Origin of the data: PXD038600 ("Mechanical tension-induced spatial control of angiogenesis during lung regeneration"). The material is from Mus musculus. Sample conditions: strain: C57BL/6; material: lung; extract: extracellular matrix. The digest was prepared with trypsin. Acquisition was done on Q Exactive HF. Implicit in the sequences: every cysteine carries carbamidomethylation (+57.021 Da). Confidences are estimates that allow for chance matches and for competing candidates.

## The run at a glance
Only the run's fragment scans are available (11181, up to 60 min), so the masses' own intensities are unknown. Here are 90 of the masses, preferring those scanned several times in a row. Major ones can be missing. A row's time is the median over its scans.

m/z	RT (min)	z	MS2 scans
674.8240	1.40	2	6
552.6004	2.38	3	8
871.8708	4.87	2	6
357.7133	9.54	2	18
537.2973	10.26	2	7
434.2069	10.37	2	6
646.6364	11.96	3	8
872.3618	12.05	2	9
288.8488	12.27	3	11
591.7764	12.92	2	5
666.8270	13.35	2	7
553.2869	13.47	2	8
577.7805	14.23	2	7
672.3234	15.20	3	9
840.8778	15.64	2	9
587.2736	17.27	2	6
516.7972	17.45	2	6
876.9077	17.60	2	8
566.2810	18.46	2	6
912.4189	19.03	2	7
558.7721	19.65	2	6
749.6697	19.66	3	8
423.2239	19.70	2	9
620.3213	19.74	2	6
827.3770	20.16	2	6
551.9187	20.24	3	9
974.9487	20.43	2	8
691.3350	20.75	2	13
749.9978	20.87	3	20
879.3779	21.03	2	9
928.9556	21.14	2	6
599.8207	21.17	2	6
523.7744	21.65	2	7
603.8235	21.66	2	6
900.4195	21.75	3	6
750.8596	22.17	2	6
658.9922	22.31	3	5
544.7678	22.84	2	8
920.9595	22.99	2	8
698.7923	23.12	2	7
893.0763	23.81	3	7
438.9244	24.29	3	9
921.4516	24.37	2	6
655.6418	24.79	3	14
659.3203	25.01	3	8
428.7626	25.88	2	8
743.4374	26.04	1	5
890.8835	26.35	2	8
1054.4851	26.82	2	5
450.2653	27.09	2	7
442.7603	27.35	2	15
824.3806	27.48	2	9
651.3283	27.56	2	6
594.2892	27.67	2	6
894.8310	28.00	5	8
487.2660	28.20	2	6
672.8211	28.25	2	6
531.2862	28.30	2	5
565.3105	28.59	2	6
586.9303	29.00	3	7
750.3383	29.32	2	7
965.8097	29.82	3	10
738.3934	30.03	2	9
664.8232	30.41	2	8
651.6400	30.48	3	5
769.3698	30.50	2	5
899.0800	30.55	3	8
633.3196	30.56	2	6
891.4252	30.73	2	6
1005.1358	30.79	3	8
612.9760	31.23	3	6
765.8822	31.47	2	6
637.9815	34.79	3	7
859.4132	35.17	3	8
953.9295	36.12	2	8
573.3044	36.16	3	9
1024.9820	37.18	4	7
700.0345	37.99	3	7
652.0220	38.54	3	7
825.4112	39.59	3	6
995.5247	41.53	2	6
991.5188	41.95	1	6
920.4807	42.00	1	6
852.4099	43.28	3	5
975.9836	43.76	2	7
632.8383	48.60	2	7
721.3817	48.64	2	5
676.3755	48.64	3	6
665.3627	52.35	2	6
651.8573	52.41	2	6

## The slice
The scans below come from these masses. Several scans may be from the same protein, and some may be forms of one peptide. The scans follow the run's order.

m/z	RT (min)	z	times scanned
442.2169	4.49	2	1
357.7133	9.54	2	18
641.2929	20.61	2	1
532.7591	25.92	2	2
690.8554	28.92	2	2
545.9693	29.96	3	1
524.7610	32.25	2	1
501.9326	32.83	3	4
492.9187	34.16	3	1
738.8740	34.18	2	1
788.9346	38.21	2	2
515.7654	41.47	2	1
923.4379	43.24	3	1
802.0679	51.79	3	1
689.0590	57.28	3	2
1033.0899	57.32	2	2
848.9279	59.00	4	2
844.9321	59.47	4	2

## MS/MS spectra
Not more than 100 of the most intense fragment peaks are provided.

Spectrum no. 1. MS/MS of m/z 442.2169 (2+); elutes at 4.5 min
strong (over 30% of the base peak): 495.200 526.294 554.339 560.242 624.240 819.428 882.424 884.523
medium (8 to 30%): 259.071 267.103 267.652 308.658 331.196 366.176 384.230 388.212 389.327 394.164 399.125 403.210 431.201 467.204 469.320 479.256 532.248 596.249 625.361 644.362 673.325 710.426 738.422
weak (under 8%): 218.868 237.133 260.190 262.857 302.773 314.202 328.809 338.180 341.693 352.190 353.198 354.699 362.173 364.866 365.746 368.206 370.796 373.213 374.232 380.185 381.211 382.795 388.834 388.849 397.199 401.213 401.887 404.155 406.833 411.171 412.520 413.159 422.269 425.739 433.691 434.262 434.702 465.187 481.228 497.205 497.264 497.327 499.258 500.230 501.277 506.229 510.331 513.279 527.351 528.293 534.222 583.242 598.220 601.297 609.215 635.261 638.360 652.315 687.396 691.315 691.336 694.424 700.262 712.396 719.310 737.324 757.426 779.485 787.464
Best candidate: [Gln->pyro-Glu]-QM[Oxidation]VHEIK 98%
Fragment assignments:
| m/z | ion |
|---|---|
| 259.071 | b2 |
| 431.201 | b4-CH4SO |
| 467.204 | a4 |
| 495.200 | b4 |
| 526.294 | y4 |
| 560.242 | b5-CH4SO |
| 596.249 | a5 |
| 624.240 | b5 |
| 625.361 | y5 |
| 673.325 | b6-CH4SO |
| 719.310 | b6-H2O |
| 737.324 | b6 |
Another precursor seems to contribute: RLNIGPSK, charge 2, m/z 442.77; its peaks: y3 331.196, b3 384.230, b5 554.339, b7 738.422

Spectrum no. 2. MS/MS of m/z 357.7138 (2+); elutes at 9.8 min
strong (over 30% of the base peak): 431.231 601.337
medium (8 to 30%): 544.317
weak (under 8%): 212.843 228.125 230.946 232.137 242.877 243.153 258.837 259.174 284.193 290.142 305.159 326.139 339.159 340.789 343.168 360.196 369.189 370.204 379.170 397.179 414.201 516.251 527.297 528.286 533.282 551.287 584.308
Best candidate: LGLAQGR 99%
Fragment assignments:
| m/z | ion |
|---|---|
| 232.137 | y2 |
| 284.193 | b3 |
| 343.168 | y3-NH3 |
| 360.196 | y3 |
| 370.204 | int. GLAQ |
| 414.201 | y4-NH3 |
| 431.231 | y4 |
| 527.297 | y5-NH3 |
| 544.317 | y5 |
| 584.308 | y6-NH3 |
| 601.337 | y6 |

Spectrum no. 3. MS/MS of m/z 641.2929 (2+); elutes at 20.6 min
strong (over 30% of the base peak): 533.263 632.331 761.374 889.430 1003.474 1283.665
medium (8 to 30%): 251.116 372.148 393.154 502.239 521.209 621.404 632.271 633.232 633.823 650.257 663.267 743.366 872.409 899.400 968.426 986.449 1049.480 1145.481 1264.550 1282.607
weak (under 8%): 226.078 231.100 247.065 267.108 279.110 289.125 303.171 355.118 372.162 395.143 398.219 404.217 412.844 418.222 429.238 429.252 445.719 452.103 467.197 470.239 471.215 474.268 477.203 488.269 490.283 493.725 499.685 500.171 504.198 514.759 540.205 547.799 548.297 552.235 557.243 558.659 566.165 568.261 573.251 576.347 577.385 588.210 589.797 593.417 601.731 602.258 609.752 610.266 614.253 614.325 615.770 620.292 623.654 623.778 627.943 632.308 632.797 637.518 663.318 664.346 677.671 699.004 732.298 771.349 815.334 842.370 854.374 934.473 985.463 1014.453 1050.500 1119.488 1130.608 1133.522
Best candidate: FMNQEVETQR 99%
Fragment assignments:
| m/z | ion |
|---|---|
| 251.116 | a2 |
| 279.110 | b2 |
| 303.171 | y2 |
| 372.148 | int. NQE |
| 393.154 | b3 |
| 404.217 | y3 |
| 471.215 | int. NQEV |
| 493.725 | y8-NH3++ |
| 502.239 | y8++ |
| 521.209 | b4 |
| 533.263 | y4 |
| 614.325 | y5-H2O |
| 632.331 | y5 |
| 633.232 | b5-NH3 |
| 650.257 | b5 |
| 732.298 | b6-NH3 |
| 743.366 | y6-H2O |
| 761.374 | y6 |
| 872.409 | y7-NH3 |
| 889.430 | y7 |
| 985.463 | y8-H2O |
| 986.449 | y8-NH3 |
| 1003.474 | y8 |

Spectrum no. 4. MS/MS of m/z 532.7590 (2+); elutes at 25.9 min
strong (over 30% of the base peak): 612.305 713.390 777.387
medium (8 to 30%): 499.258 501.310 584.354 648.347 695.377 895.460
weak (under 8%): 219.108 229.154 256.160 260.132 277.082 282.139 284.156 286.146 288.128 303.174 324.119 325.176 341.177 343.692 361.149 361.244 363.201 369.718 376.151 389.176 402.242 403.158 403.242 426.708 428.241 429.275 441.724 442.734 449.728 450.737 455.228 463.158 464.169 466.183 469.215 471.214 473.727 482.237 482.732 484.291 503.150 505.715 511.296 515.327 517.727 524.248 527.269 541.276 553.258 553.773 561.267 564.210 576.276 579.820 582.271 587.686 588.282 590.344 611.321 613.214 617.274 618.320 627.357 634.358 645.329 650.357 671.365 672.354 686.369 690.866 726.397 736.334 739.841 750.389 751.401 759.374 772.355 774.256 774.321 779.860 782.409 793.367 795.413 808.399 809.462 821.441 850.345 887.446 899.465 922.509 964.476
Best candidate: TWEM[Oxidation]VVQR 99%
Fragment assignments:
| m/z | ion |
|---|---|
| 286.146 | y2-NH3 |
| 288.128 | b2 |
| 303.174 | y2 |
| 376.151 | int. EM[Oxidation]V |
| 389.176 | a3 |
| 402.242 | y3 |
| 463.158 | int. WEM[Oxidation] |
| 473.727 | y7-NH3++ |
| 482.237 | y7++ |
| 484.291 | y4-NH3 |
| 501.310 | y4 |
| 524.248 | precursor-NH3++ |
| 564.210 | b4 |
| 648.347 | y5 |
| 713.390 | y6-CH4SO |
| 759.374 | y6-H2O |
| 777.387 | y6 |
| 899.465 | y7-CH4SO |

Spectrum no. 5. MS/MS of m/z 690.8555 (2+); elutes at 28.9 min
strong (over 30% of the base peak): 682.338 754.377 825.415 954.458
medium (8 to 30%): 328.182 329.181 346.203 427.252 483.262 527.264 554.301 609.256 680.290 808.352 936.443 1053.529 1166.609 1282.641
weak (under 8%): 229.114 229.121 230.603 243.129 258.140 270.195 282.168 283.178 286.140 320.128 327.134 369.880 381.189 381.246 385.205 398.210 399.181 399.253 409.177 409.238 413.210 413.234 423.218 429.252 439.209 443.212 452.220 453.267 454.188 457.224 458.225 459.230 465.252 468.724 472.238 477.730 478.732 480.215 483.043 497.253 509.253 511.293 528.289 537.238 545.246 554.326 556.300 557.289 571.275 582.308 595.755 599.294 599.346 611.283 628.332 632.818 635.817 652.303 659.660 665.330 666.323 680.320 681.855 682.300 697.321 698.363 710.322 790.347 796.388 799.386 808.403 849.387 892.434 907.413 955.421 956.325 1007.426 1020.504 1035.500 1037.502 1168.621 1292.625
Best candidate: VDLVEAAEAHAQK 99%
Fragment assignments:
| m/z | ion |
|---|---|
| 229.114 | int. DL |
| 258.140 | y2-NH3 |
| 328.182 | b3 |
| 329.181 | y3-NH3 |
| 346.203 | y3 |
| 409.177 | int. AEAH |
| 409.238 | b4-H2O |
| 413.210 | y8++ |
| 413.234 | int. LVEA |
| 427.252 | b4 |
| 457.224 | int. DLVE |
| 465.252 | y4-H2O |
| 468.724 | y9-H2O++ |
| 477.730 | y9++ |
| 483.262 | y4 |
| 509.253 | b10-H2O++ |
| 527.264 | y10++ |
| 554.301 | y5 |
| 556.300 | b5 |
| 665.330 | y6-H2O |
| 666.323 | y6-NH3 |
| 681.855 | precursor-H2O++ |
| 682.338 | precursor-NH3++ |
| 698.363 | b7 |
| 754.377 | y7 |
| 825.415 | y8 |
| 936.443 | y9-H2O |
| 954.458 | y9 |
| 1035.500 | b10 |
| 1053.529 | y10 |
| 1166.609 | y11 |

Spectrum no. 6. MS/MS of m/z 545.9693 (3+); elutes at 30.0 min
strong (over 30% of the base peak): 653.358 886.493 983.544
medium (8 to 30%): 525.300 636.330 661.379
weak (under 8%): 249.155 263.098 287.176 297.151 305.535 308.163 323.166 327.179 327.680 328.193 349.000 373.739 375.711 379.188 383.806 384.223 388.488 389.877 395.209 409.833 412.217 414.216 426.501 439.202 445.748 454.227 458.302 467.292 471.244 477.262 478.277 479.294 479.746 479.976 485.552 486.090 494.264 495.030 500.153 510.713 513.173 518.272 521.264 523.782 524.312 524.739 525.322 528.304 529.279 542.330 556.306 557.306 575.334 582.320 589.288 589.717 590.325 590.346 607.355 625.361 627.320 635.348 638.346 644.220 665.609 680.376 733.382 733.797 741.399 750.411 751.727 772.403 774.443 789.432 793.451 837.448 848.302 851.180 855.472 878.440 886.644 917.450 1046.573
Best candidate: KADPLQPPQALTAASK 99%
Fragment assignments:
| m/z | ion |
|---|---|
| 297.151 | b3-H2O |
| 327.179 | b6++ |
| 375.711 | b7++ |
| 384.223 | a4 |
| 412.217 | b4 |
| 454.227 | int. DPLQ |
| 477.262 | y5 |
| 479.746 | b9-NH3++ |
| 523.782 | b10++ |
| 525.300 | b5 |
| 556.306 | y11++ |
| 582.320 | int. PQALTA |
| 590.346 | y6 |
| 625.361 | a6 |
| 635.348 | b6-H2O |
| 636.330 | b6-NH3 |
| 653.358 | b6 |
| 661.379 | y7 |
| 733.382 | b7-NH3 |
| 750.411 | b7 |
| 886.493 | y9 |
| 983.544 | y10 |

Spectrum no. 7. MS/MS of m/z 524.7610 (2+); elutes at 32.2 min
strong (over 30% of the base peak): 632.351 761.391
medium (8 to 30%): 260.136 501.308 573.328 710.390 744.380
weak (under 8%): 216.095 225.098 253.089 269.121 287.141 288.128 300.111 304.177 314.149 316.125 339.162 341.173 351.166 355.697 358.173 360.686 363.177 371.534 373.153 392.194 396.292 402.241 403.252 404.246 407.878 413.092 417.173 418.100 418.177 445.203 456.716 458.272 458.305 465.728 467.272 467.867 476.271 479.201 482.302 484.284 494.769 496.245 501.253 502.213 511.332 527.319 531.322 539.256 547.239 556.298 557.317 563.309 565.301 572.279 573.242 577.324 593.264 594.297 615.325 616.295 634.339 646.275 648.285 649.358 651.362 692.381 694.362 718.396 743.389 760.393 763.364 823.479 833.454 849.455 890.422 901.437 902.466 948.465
Relative to scan 4, this peptide measures about 16.00 Da lighter. The peaks in common include that scan's b2, y3 and y4. Shifted by that mass: scan 4's y5 to 632.351, y6 to 761.391.
Best candidate: TWEMVVQR 98%
Fragment assignments:
| m/z | ion |
|---|---|
| 260.136 | a2 |
| 288.128 | b2 |
| 316.125 | int. WE |
| 402.241 | y3 |
| 417.173 | b3 |
| 465.728 | y7-NH3++ |
| 484.284 | y4-NH3 |
| 501.308 | y4 |
| 615.325 | y5-NH3 |
| 632.351 | y5 |
| 743.389 | y6-H2O |
| 761.391 | y6 |

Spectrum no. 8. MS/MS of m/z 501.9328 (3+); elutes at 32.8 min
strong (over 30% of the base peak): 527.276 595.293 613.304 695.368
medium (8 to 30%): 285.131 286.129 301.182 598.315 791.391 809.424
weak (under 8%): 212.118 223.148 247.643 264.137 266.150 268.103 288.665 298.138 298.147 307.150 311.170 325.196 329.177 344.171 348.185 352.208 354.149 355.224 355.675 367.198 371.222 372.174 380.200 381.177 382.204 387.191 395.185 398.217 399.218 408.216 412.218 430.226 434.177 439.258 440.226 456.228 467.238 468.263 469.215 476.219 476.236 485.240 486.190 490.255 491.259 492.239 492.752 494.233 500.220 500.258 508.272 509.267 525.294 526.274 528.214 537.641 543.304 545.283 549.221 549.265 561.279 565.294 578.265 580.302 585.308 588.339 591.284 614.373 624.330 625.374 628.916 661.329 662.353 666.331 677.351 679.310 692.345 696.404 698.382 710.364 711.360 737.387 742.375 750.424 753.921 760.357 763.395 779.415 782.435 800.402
Best candidate: FHIQSPVPAPEPGK 99%
Fragment assignments:
| m/z | ion |
|---|---|
| 266.150 | int. PAP |
| 285.131 | b2 |
| 298.138 | int. APE |
| 298.147 | b5-H2O++ |
| 301.182 | y3 |
| 307.150 | b5++ |
| 311.170 | int. IQS-H2O |
| 329.177 | int. IQS |
| 348.185 | y7++ |
| 355.675 | b6++ |
| 380.200 | b3-H2O |
| 398.217 | b3 |
| 412.218 | y4-H2O |
| 430.226 | y4 |
| 492.239 | int. PAPEP |
| 509.267 | y5-H2O |
| 526.274 | b4 |
| 527.276 | y5 |
| 545.283 | y11-NH3++ |
| 549.265 | int. PAPEPG |
| 580.302 | y6-H2O |
| 585.308 | a5 |
| 595.293 | b5-H2O |
| 598.315 | y6 |
| 613.304 | b5 |
| 677.351 | y7-H2O |
| 692.345 | b6-H2O |
| 695.368 | y7 |
| 710.364 | b6 |
| 809.424 | b7 |

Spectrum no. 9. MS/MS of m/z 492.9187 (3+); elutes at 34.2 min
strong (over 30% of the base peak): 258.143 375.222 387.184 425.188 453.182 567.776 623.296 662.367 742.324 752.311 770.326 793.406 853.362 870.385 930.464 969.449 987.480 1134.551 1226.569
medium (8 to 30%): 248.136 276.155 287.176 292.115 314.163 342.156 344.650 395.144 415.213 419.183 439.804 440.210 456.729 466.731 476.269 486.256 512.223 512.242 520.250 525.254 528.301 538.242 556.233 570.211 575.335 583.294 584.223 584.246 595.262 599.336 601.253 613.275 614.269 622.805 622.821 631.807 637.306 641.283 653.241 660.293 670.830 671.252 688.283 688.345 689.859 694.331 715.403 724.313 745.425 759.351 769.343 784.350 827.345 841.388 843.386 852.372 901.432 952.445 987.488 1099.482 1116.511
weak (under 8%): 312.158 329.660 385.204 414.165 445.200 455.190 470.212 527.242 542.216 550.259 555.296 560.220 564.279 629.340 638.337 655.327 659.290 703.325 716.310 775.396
Best candidate: TLQFGHMSVTVEK 99%
Fragment assignments:
| m/z | ion |
|---|---|
| 258.143 | y2-H2O |
| 276.155 | y2 |
| 342.156 | int. FGH |
| 375.222 | y3 |
| 456.729 | y8-H2O++ |
| 470.212 | int. QFGH |
| 476.269 | y4 |
| 567.776 | y10++ |
| 575.335 | y5 |
| 622.805 | y11-H2O++ |
| 623.296 | y11-NH3++ |
| 631.807 | y11++ |
| 662.367 | y6 |
| 688.345 | y12++ |
| 775.396 | y7-H2O |
| 793.406 | y7 |
| 930.464 | y8 |
| 987.488 | y9 |
| 1134.551 | y10 |

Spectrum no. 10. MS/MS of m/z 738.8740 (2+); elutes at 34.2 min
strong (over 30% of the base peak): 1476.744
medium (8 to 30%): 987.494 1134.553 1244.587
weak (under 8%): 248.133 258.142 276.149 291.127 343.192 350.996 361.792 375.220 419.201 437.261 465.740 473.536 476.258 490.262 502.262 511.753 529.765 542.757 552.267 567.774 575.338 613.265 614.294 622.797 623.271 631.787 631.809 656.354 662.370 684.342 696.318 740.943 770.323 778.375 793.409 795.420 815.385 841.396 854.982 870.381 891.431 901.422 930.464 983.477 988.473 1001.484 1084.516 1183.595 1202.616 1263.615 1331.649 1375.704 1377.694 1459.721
Same neutral mass as scan 9, in a different charge state and at about the same time. Recurring here: scan 9's y5, y6, y7, y8, y9, y10, y10++ and y11++.
Best candidate: TLQFGHMSVTVEK 99%
Fragment assignments:
| m/z | ion |
|---|---|
| 258.142 | y2-H2O |
| 343.192 | b3 |
| 375.220 | y3 |
| 465.740 | y8++ |
| 490.262 | b4 |
| 542.757 | b10-H2O++ |
| 567.774 | y10++ |
| 575.338 | y5 |
| 622.797 | y11-H2O++ |
| 631.809 | y11++ |
| 662.370 | y6 |
| 684.342 | b6 |
| 793.409 | y7 |
| 815.385 | b7 |
| 930.464 | y8 |
| 983.477 | b9-H2O |
| 987.494 | y9 |
| 1001.484 | b9 |
| 1084.516 | b10-H2O |
| 1134.553 | y10 |
| 1183.595 | b11-H2O |
| 1244.587 | y11-H2O |
| 1375.704 | y12 |
| 1476.744 | precursor |

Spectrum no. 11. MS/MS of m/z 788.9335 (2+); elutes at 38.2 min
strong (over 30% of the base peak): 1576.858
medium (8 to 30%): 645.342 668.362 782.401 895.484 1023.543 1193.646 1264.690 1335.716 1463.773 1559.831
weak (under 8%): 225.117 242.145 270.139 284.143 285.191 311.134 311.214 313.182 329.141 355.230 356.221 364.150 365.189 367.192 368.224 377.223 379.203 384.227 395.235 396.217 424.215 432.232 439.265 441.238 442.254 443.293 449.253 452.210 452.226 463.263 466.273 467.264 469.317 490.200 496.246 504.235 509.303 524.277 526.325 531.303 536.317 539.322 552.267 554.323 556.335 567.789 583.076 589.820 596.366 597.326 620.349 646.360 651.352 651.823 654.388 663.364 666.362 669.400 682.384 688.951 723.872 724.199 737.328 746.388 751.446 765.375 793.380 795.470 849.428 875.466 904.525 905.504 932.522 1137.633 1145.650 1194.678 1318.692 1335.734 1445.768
Best candidate: LQAAGIQLHNVWAR 99%
Fragment assignments:
| m/z | ion |
|---|---|
| 242.145 | b2 |
| 285.191 | a3 |
| 313.182 | b3 |
| 355.230 | int. IQL |
| 365.189 | int. LHN |
| 367.192 | b4-NH3 |
| 379.203 | int. QLH |
| 384.227 | b4 |
| 424.215 | b5-NH3 |
| 432.232 | y3 |
| 441.238 | b5 |
| 531.303 | y4 |
| 536.317 | b6-H2O |
| 554.323 | b6 |
| 597.326 | y10++ |
| 645.342 | y5 |
| 654.388 | a7 |
| 666.362 | b12++ |
| 668.362 | y12++ |
| 682.384 | b7 |
| 723.872 | y13-NH3++ |
| 765.375 | y6-NH3 |
| 782.401 | y6 |
| 795.470 | b8 |
| 895.484 | y7 |
| 904.525 | a9 |
| 932.522 | b9 |
| 1023.543 | y8 |
| 1145.650 | b11 |
| 1193.646 | y10 |
| 1264.690 | y11 |
| 1318.692 | y12-NH3 |
| 1335.734 | y12 |
| 1463.773 | y13 |
| 1576.858 | precursor |

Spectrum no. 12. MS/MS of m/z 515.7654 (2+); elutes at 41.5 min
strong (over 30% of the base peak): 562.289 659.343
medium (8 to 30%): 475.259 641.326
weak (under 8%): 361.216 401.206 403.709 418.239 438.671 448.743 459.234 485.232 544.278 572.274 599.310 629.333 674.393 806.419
Best candidate: [Gln->pyro-Glu]-QLFPSGGSVR 99%
Fragment assignments:
| m/z | ion |
|---|---|
| 361.216 | y3 |
| 401.206 | y4-NH3 |
| 403.709 | y8++ |
| 418.239 | y4 |
| 475.259 | y5 |
| 485.232 | int. PSGGSV |
| 544.278 | y6-H2O |
| 562.289 | y6 |
| 641.326 | y7-H2O |
| 659.343 | y7 |
| 806.419 | y8 |

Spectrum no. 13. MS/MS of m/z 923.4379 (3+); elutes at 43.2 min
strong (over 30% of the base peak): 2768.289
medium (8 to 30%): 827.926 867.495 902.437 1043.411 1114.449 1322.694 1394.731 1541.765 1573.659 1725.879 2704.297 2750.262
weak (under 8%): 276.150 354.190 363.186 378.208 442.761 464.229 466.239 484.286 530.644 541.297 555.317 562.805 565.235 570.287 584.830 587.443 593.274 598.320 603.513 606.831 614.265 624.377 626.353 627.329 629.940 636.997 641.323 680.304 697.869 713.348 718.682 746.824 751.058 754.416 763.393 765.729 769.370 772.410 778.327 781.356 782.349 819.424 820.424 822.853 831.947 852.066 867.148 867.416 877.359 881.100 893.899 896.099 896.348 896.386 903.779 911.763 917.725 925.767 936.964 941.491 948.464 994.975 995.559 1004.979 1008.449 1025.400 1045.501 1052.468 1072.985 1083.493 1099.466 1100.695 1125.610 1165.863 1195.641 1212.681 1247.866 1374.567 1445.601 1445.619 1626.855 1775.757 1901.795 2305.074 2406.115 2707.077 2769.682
Best candidate: KNQLAAQIQEAQAM[Oxidation]LAM[Oxidation]DTSETSEK 99%
Fragment assignments:
| m/z | ion |
|---|---|
| 276.150 | y2 |
| 363.186 | y3 |
| 464.229 | y4 |
| 484.286 | b4 |
| 555.317 | b5 |
| 562.805 | b10++ |
| 593.274 | y5 |
| 598.320 | b11++ |
| 614.265 | y11++ |
| 626.353 | b6 |
| 680.304 | y6 |
| 697.869 | b13++ |
| 754.416 | b7 |
| 778.327 | y14-H2O++ |
| 781.356 | y7 |
| 819.424 | b15-NH3++ |
| 822.853 | y15++ |
| 827.926 | b15++ |
| 867.495 | b8 |
| 896.386 | y8 |
| 936.964 | b17++ |
| 995.559 | b9 |
| 1025.400 | y9-H2O |
| 1043.411 | y9 |
| 1114.449 | y10 |
| 1195.641 | b11 |
| 1374.567 | y12 |
| 1394.731 | b13 |
| 1445.619 | y13 |
| 1541.765 | b14 |
| 1573.659 | y14 |
| 1725.879 | b16 |
| 1901.795 | y17 |
| 2305.074 | b21 |
| 2406.115 | b22 |
| 2768.289 | precursor |

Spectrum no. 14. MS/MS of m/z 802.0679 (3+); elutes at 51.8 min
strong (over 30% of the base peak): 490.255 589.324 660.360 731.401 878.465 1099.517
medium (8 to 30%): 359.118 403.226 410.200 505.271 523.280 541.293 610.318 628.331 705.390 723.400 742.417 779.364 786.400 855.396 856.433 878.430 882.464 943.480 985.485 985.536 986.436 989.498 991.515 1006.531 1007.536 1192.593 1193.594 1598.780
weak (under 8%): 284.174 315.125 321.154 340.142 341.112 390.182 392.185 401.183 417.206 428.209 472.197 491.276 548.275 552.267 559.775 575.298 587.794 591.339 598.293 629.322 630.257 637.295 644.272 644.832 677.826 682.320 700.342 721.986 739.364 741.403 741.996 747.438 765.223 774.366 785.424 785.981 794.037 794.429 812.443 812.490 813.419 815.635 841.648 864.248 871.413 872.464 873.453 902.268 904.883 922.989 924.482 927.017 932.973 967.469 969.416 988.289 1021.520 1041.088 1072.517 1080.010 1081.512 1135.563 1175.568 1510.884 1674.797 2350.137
Best candidate: AGPTTLSIDENIGEQFAAVSIDR 99%
Fragment assignments:
| m/z | ion |
|---|---|
| 315.125 | int. GEQ |
| 359.118 | int. DEN |
| 403.226 | y3 |
| 410.200 | b5-H2O |
| 428.209 | b5 |
| 472.197 | int. IDEN |
| 490.255 | y4 |
| 523.280 | b6-H2O |
| 541.293 | b6 |
| 559.775 | y10-NH3++ |
| 587.794 | y11-H2O++ |
| 589.324 | y5 |
| 610.318 | b7-H2O |
| 628.331 | b7 |
| 644.832 | y12-NH3++ |
| 660.360 | y6 |
| 723.400 | b8-H2O |
| 731.401 | y7 |
| 741.403 | b8 |
| 856.433 | b9 |
| 878.465 | y8 |
| 967.469 | b10-H2O |
| 985.485 | b10 |
| 989.498 | y9-NH3 |
| 1006.531 | y9 |
| 1081.512 | b11-H2O |
| 1099.517 | b11 |
| 1135.563 | y10 |
| 1175.568 | y11-NH3 |
| 1192.593 | y11 |

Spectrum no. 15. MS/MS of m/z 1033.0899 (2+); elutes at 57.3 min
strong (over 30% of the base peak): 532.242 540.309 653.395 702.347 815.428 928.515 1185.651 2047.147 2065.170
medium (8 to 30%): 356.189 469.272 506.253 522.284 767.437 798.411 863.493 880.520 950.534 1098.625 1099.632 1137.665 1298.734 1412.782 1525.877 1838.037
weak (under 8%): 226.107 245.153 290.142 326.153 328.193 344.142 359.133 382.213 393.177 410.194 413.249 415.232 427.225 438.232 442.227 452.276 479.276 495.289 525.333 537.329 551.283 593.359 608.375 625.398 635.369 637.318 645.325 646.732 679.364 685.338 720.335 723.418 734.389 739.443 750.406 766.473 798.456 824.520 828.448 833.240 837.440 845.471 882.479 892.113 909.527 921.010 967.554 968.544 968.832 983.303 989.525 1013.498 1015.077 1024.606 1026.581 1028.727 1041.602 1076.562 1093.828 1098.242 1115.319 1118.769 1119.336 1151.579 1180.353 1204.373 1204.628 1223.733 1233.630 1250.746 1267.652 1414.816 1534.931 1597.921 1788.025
Best candidate: LNQLAINLSGIILGINQDR 99%
Fragment assignments:
| m/z | ion |
|---|---|
| 290.142 | y2 |
| 328.193 | a3 |
| 356.189 | b3 |
| 427.225 | int. NQLA |
| 469.272 | b4 |
| 532.242 | y4 |
| 540.309 | b5 |
| 625.398 | a6 |
| 645.325 | y5 |
| 653.395 | b6 |
| 702.347 | y6 |
| 739.443 | a7 |
| 750.406 | b7-NH3 |
| 767.437 | b7 |
| 798.411 | y7-NH3 |
| 815.428 | y7 |
| 863.493 | b8-NH3 |
| 880.520 | b8 |
| 928.515 | y8 |
| 950.534 | b9-NH3 |
| 967.554 | b9 |
| 1041.602 | y9 |
| 1098.625 | y10 |
| 1137.665 | b11 |
| 1185.651 | y11 |
| 1250.746 | b12 |
| 1298.734 | y12 |
| 1412.782 | y13 |
| 1525.877 | y14 |
| 1838.037 | y17 |
| 2065.170 | precursor |

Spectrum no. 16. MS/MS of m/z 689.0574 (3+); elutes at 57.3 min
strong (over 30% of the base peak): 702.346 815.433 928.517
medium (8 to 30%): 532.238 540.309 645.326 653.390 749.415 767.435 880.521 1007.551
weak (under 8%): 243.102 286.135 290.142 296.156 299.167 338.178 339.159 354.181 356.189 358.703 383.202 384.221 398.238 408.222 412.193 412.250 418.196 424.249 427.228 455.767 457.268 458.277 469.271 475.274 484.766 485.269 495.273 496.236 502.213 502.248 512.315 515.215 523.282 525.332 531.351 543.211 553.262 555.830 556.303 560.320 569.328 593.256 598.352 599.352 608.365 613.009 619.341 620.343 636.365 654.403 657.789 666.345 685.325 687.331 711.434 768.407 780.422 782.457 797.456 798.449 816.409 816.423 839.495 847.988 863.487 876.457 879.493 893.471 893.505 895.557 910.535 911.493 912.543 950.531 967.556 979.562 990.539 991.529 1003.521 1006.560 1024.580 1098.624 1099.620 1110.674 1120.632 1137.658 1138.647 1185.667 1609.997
The same neutral mass as scan 15, in a different charge state and at about the same time. Shared peaks include scan 15's y2, y4, y5, y6, y7, y8, y10 and y11.
Best candidate: LNQLAINLSGIILGINQDR 99%
Fragment assignments:
| m/z | ion |
|---|---|
| 290.142 | y2 |
| 299.167 | int. AIN |
| 338.178 | b3-H2O |
| 339.159 | b3-NH3 |
| 356.189 | b3 |
| 398.238 | int. LGIN |
| 408.222 | y7++ |
| 412.250 | int. LAIN |
| 418.196 | y3 |
| 427.228 | int. NQLA |
| 455.767 | y8-H2O++ |
| 469.271 | b4 |
| 512.315 | a5 |
| 515.215 | y4-NH3 |
| 523.282 | b5-NH3 |
| 532.238 | y4 |
| 540.309 | b5 |
| 636.365 | b6-NH3 |
| 645.326 | y5 |
| 653.390 | b6 |
| 685.325 | y6-NH3 |
| 702.346 | y6 |
| 749.415 | b7-H2O |
| 767.435 | b7 |
| 815.433 | y7 |
| 863.487 | b8-NH3 |
| 880.521 | b8 |
| 910.535 | y17-H2O++ |
| 911.493 | y8-NH3 |
| 928.517 | y8 |
| 950.531 | b9-NH3 |
| 967.556 | b9 |
| 1006.560 | b10-H2O |
| 1007.551 | b10-NH3 |
| 1024.580 | b10 |
| 1098.624 | y10 |
| 1099.620 | y10 isotope |
| 1120.632 | b11-NH3 |
| 1137.658 | b11 |
| 1185.667 | y11 |

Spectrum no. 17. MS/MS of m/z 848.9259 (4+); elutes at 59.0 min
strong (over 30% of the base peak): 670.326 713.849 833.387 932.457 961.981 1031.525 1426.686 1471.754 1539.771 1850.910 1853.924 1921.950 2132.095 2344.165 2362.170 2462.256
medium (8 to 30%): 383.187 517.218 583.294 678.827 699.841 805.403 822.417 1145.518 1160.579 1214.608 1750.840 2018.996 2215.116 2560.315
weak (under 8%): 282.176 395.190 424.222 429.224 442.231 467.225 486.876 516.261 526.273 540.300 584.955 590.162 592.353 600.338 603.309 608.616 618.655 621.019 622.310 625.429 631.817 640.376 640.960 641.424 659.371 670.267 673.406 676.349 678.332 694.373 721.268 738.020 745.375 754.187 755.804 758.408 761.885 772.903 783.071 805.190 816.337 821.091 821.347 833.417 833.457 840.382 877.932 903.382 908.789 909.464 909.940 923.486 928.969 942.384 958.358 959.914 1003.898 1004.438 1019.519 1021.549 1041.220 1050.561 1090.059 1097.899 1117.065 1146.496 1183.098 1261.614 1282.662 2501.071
Best candidate: TM[Oxidation]TFHGHGFLPLALPDVAPITEVVYSGFGFR 98%
Fragment assignments:
| m/z | ion |
|---|---|
| 516.261 | y9++ |
| 526.273 | y4 |
| 540.300 | int. PITEV |
| 583.294 | y5 |
| 622.310 | y11-H2O++ |
| 670.326 | y6 |
| 678.332 | b12++ |
| 713.849 | b13++ |
| 821.091 | b23+++ |
| 833.387 | y7 |
| 932.457 | y8 |
| 1019.519 | y19++ |
| 1031.525 | y9 |
| 1097.899 | y30+++ |
| 1117.065 | b21++ |
| 1145.518 | b10 |
| 1160.579 | y10 |
| 1261.614 | y11 |
| 1426.686 | b13 |
| 1471.754 | y13 |
| 1539.771 | b14 |
| 1850.910 | b17 |
| 1853.924 | y17 |
| 1921.950 | b18 |
| 2018.996 | b19 |
| 2132.095 | b20 |
| 2215.116 | b21-H2O |
| 2344.165 | b22-H2O |
| 2362.170 | b22 |
| 2560.315 | b24 |

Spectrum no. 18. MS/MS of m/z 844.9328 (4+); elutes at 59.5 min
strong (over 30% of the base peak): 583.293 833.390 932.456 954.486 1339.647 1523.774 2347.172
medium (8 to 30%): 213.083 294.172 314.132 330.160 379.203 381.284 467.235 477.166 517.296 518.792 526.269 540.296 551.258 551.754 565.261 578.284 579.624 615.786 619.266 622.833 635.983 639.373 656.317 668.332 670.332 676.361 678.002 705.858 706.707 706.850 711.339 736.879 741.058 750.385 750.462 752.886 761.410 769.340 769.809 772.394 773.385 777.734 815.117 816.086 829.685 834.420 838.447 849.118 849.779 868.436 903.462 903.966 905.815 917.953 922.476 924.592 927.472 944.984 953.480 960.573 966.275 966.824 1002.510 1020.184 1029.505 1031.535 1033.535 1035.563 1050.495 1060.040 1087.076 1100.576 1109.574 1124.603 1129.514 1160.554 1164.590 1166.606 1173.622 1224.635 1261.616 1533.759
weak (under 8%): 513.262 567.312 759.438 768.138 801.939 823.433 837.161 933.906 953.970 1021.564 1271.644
Relative to scan 17, this peptide measures about 15.97 Da lighter. Recurring here: that scan's y4, y5, y6, y7, y8, y9, y10 and y11. Shifted by that mass, divided by the ion's charge: that scan's b13++ to 705.858, b14 to 1523.774.
Best candidate: TMTFHGHGFLPLALPDVAPITEVVYSGFGFR 99%
Fragment assignments:
| m/z | ion |
|---|---|
| 379.203 | y3 |
| 526.269 | y4 |
| 540.296 | int. PITEV |
| 565.261 | b10++ |
| 583.293 | y5 |
| 635.983 | b18+++ |
| 668.332 | b19+++ |
| 670.332 | y6 |
| 705.858 | b13++ |
| 833.390 | y7 |
| 868.436 | b16++ |
| 917.953 | b17++ |
| 927.472 | y17++ |
| 932.456 | y8 |
| 953.480 | b18++ |
| 1031.535 | y9 |
| 1124.603 | y21++ |
| 1129.514 | b10 |
| 1160.554 | y10 |
| 1164.590 | b22-H2O++ |
| 1173.622 | b22++ |
| 1261.616 | y11 |
| 1339.647 | b12 |
| 1523.774 | b14 |

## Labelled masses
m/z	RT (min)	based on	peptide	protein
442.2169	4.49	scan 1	[Gln->pyro-Glu]-QM[Oxidation]VHEIK	Lama5
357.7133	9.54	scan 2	LGLAQGR	Lama5
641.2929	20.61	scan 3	FMNQEVETQR	Lama5
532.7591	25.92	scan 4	TWEM[Oxidation]VVQR	Lama5
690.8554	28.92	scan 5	VDLVEAAEAHAQK	Lama5
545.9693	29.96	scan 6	KADPLQPPQALTAASK	Lama5
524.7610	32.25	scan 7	TWEMVVQR	Lama5
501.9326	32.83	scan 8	FHIQSPVPAPEPGK	Lama5
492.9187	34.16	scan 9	TLQFGHMSVTVEK	Lama5
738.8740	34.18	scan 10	TLQFGHMSVTVEK	Lama5
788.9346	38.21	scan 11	LQAAGIQLHNVWAR	Lama5
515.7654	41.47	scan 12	[Gln->pyro-Glu]-QLFPSGGSVR	Lama5
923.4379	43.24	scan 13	KNQLAAQIQEAQAM[Oxidation]LAM[Oxidation]DTSETSEK	Lama5
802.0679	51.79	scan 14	AGPTTLSIDENIGEQFAAVSIDR	Lama5
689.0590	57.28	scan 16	LNQLAINLSGIILGINQDR	Lama5
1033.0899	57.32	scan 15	LNQLAINLSGIILGINQDR	Lama5
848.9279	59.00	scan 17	TM[Oxidation]TFHGHGFLPLALPDVAPITEVVYSGFGFR	Lama5
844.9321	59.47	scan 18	TMTFHGHGFLPLALPDVAPITEVVYSGFGFR	Lama5

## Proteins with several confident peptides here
- Scans 1, 2, 3, 4, 5, 6, 7, 8, 9, 10, 11, 12, 13, 14, 15, 16, 17 and 18: 14 peptides of Laminin subunit alpha-5 (Lama5, Q61001). These scans cover residues 2484-2515, 2551-2558, 2585-2630, 2766-2779, 2817-2859, 3014-3029, 3083-3092, 3128-3158 and 3189-3198 of its 3718 residues.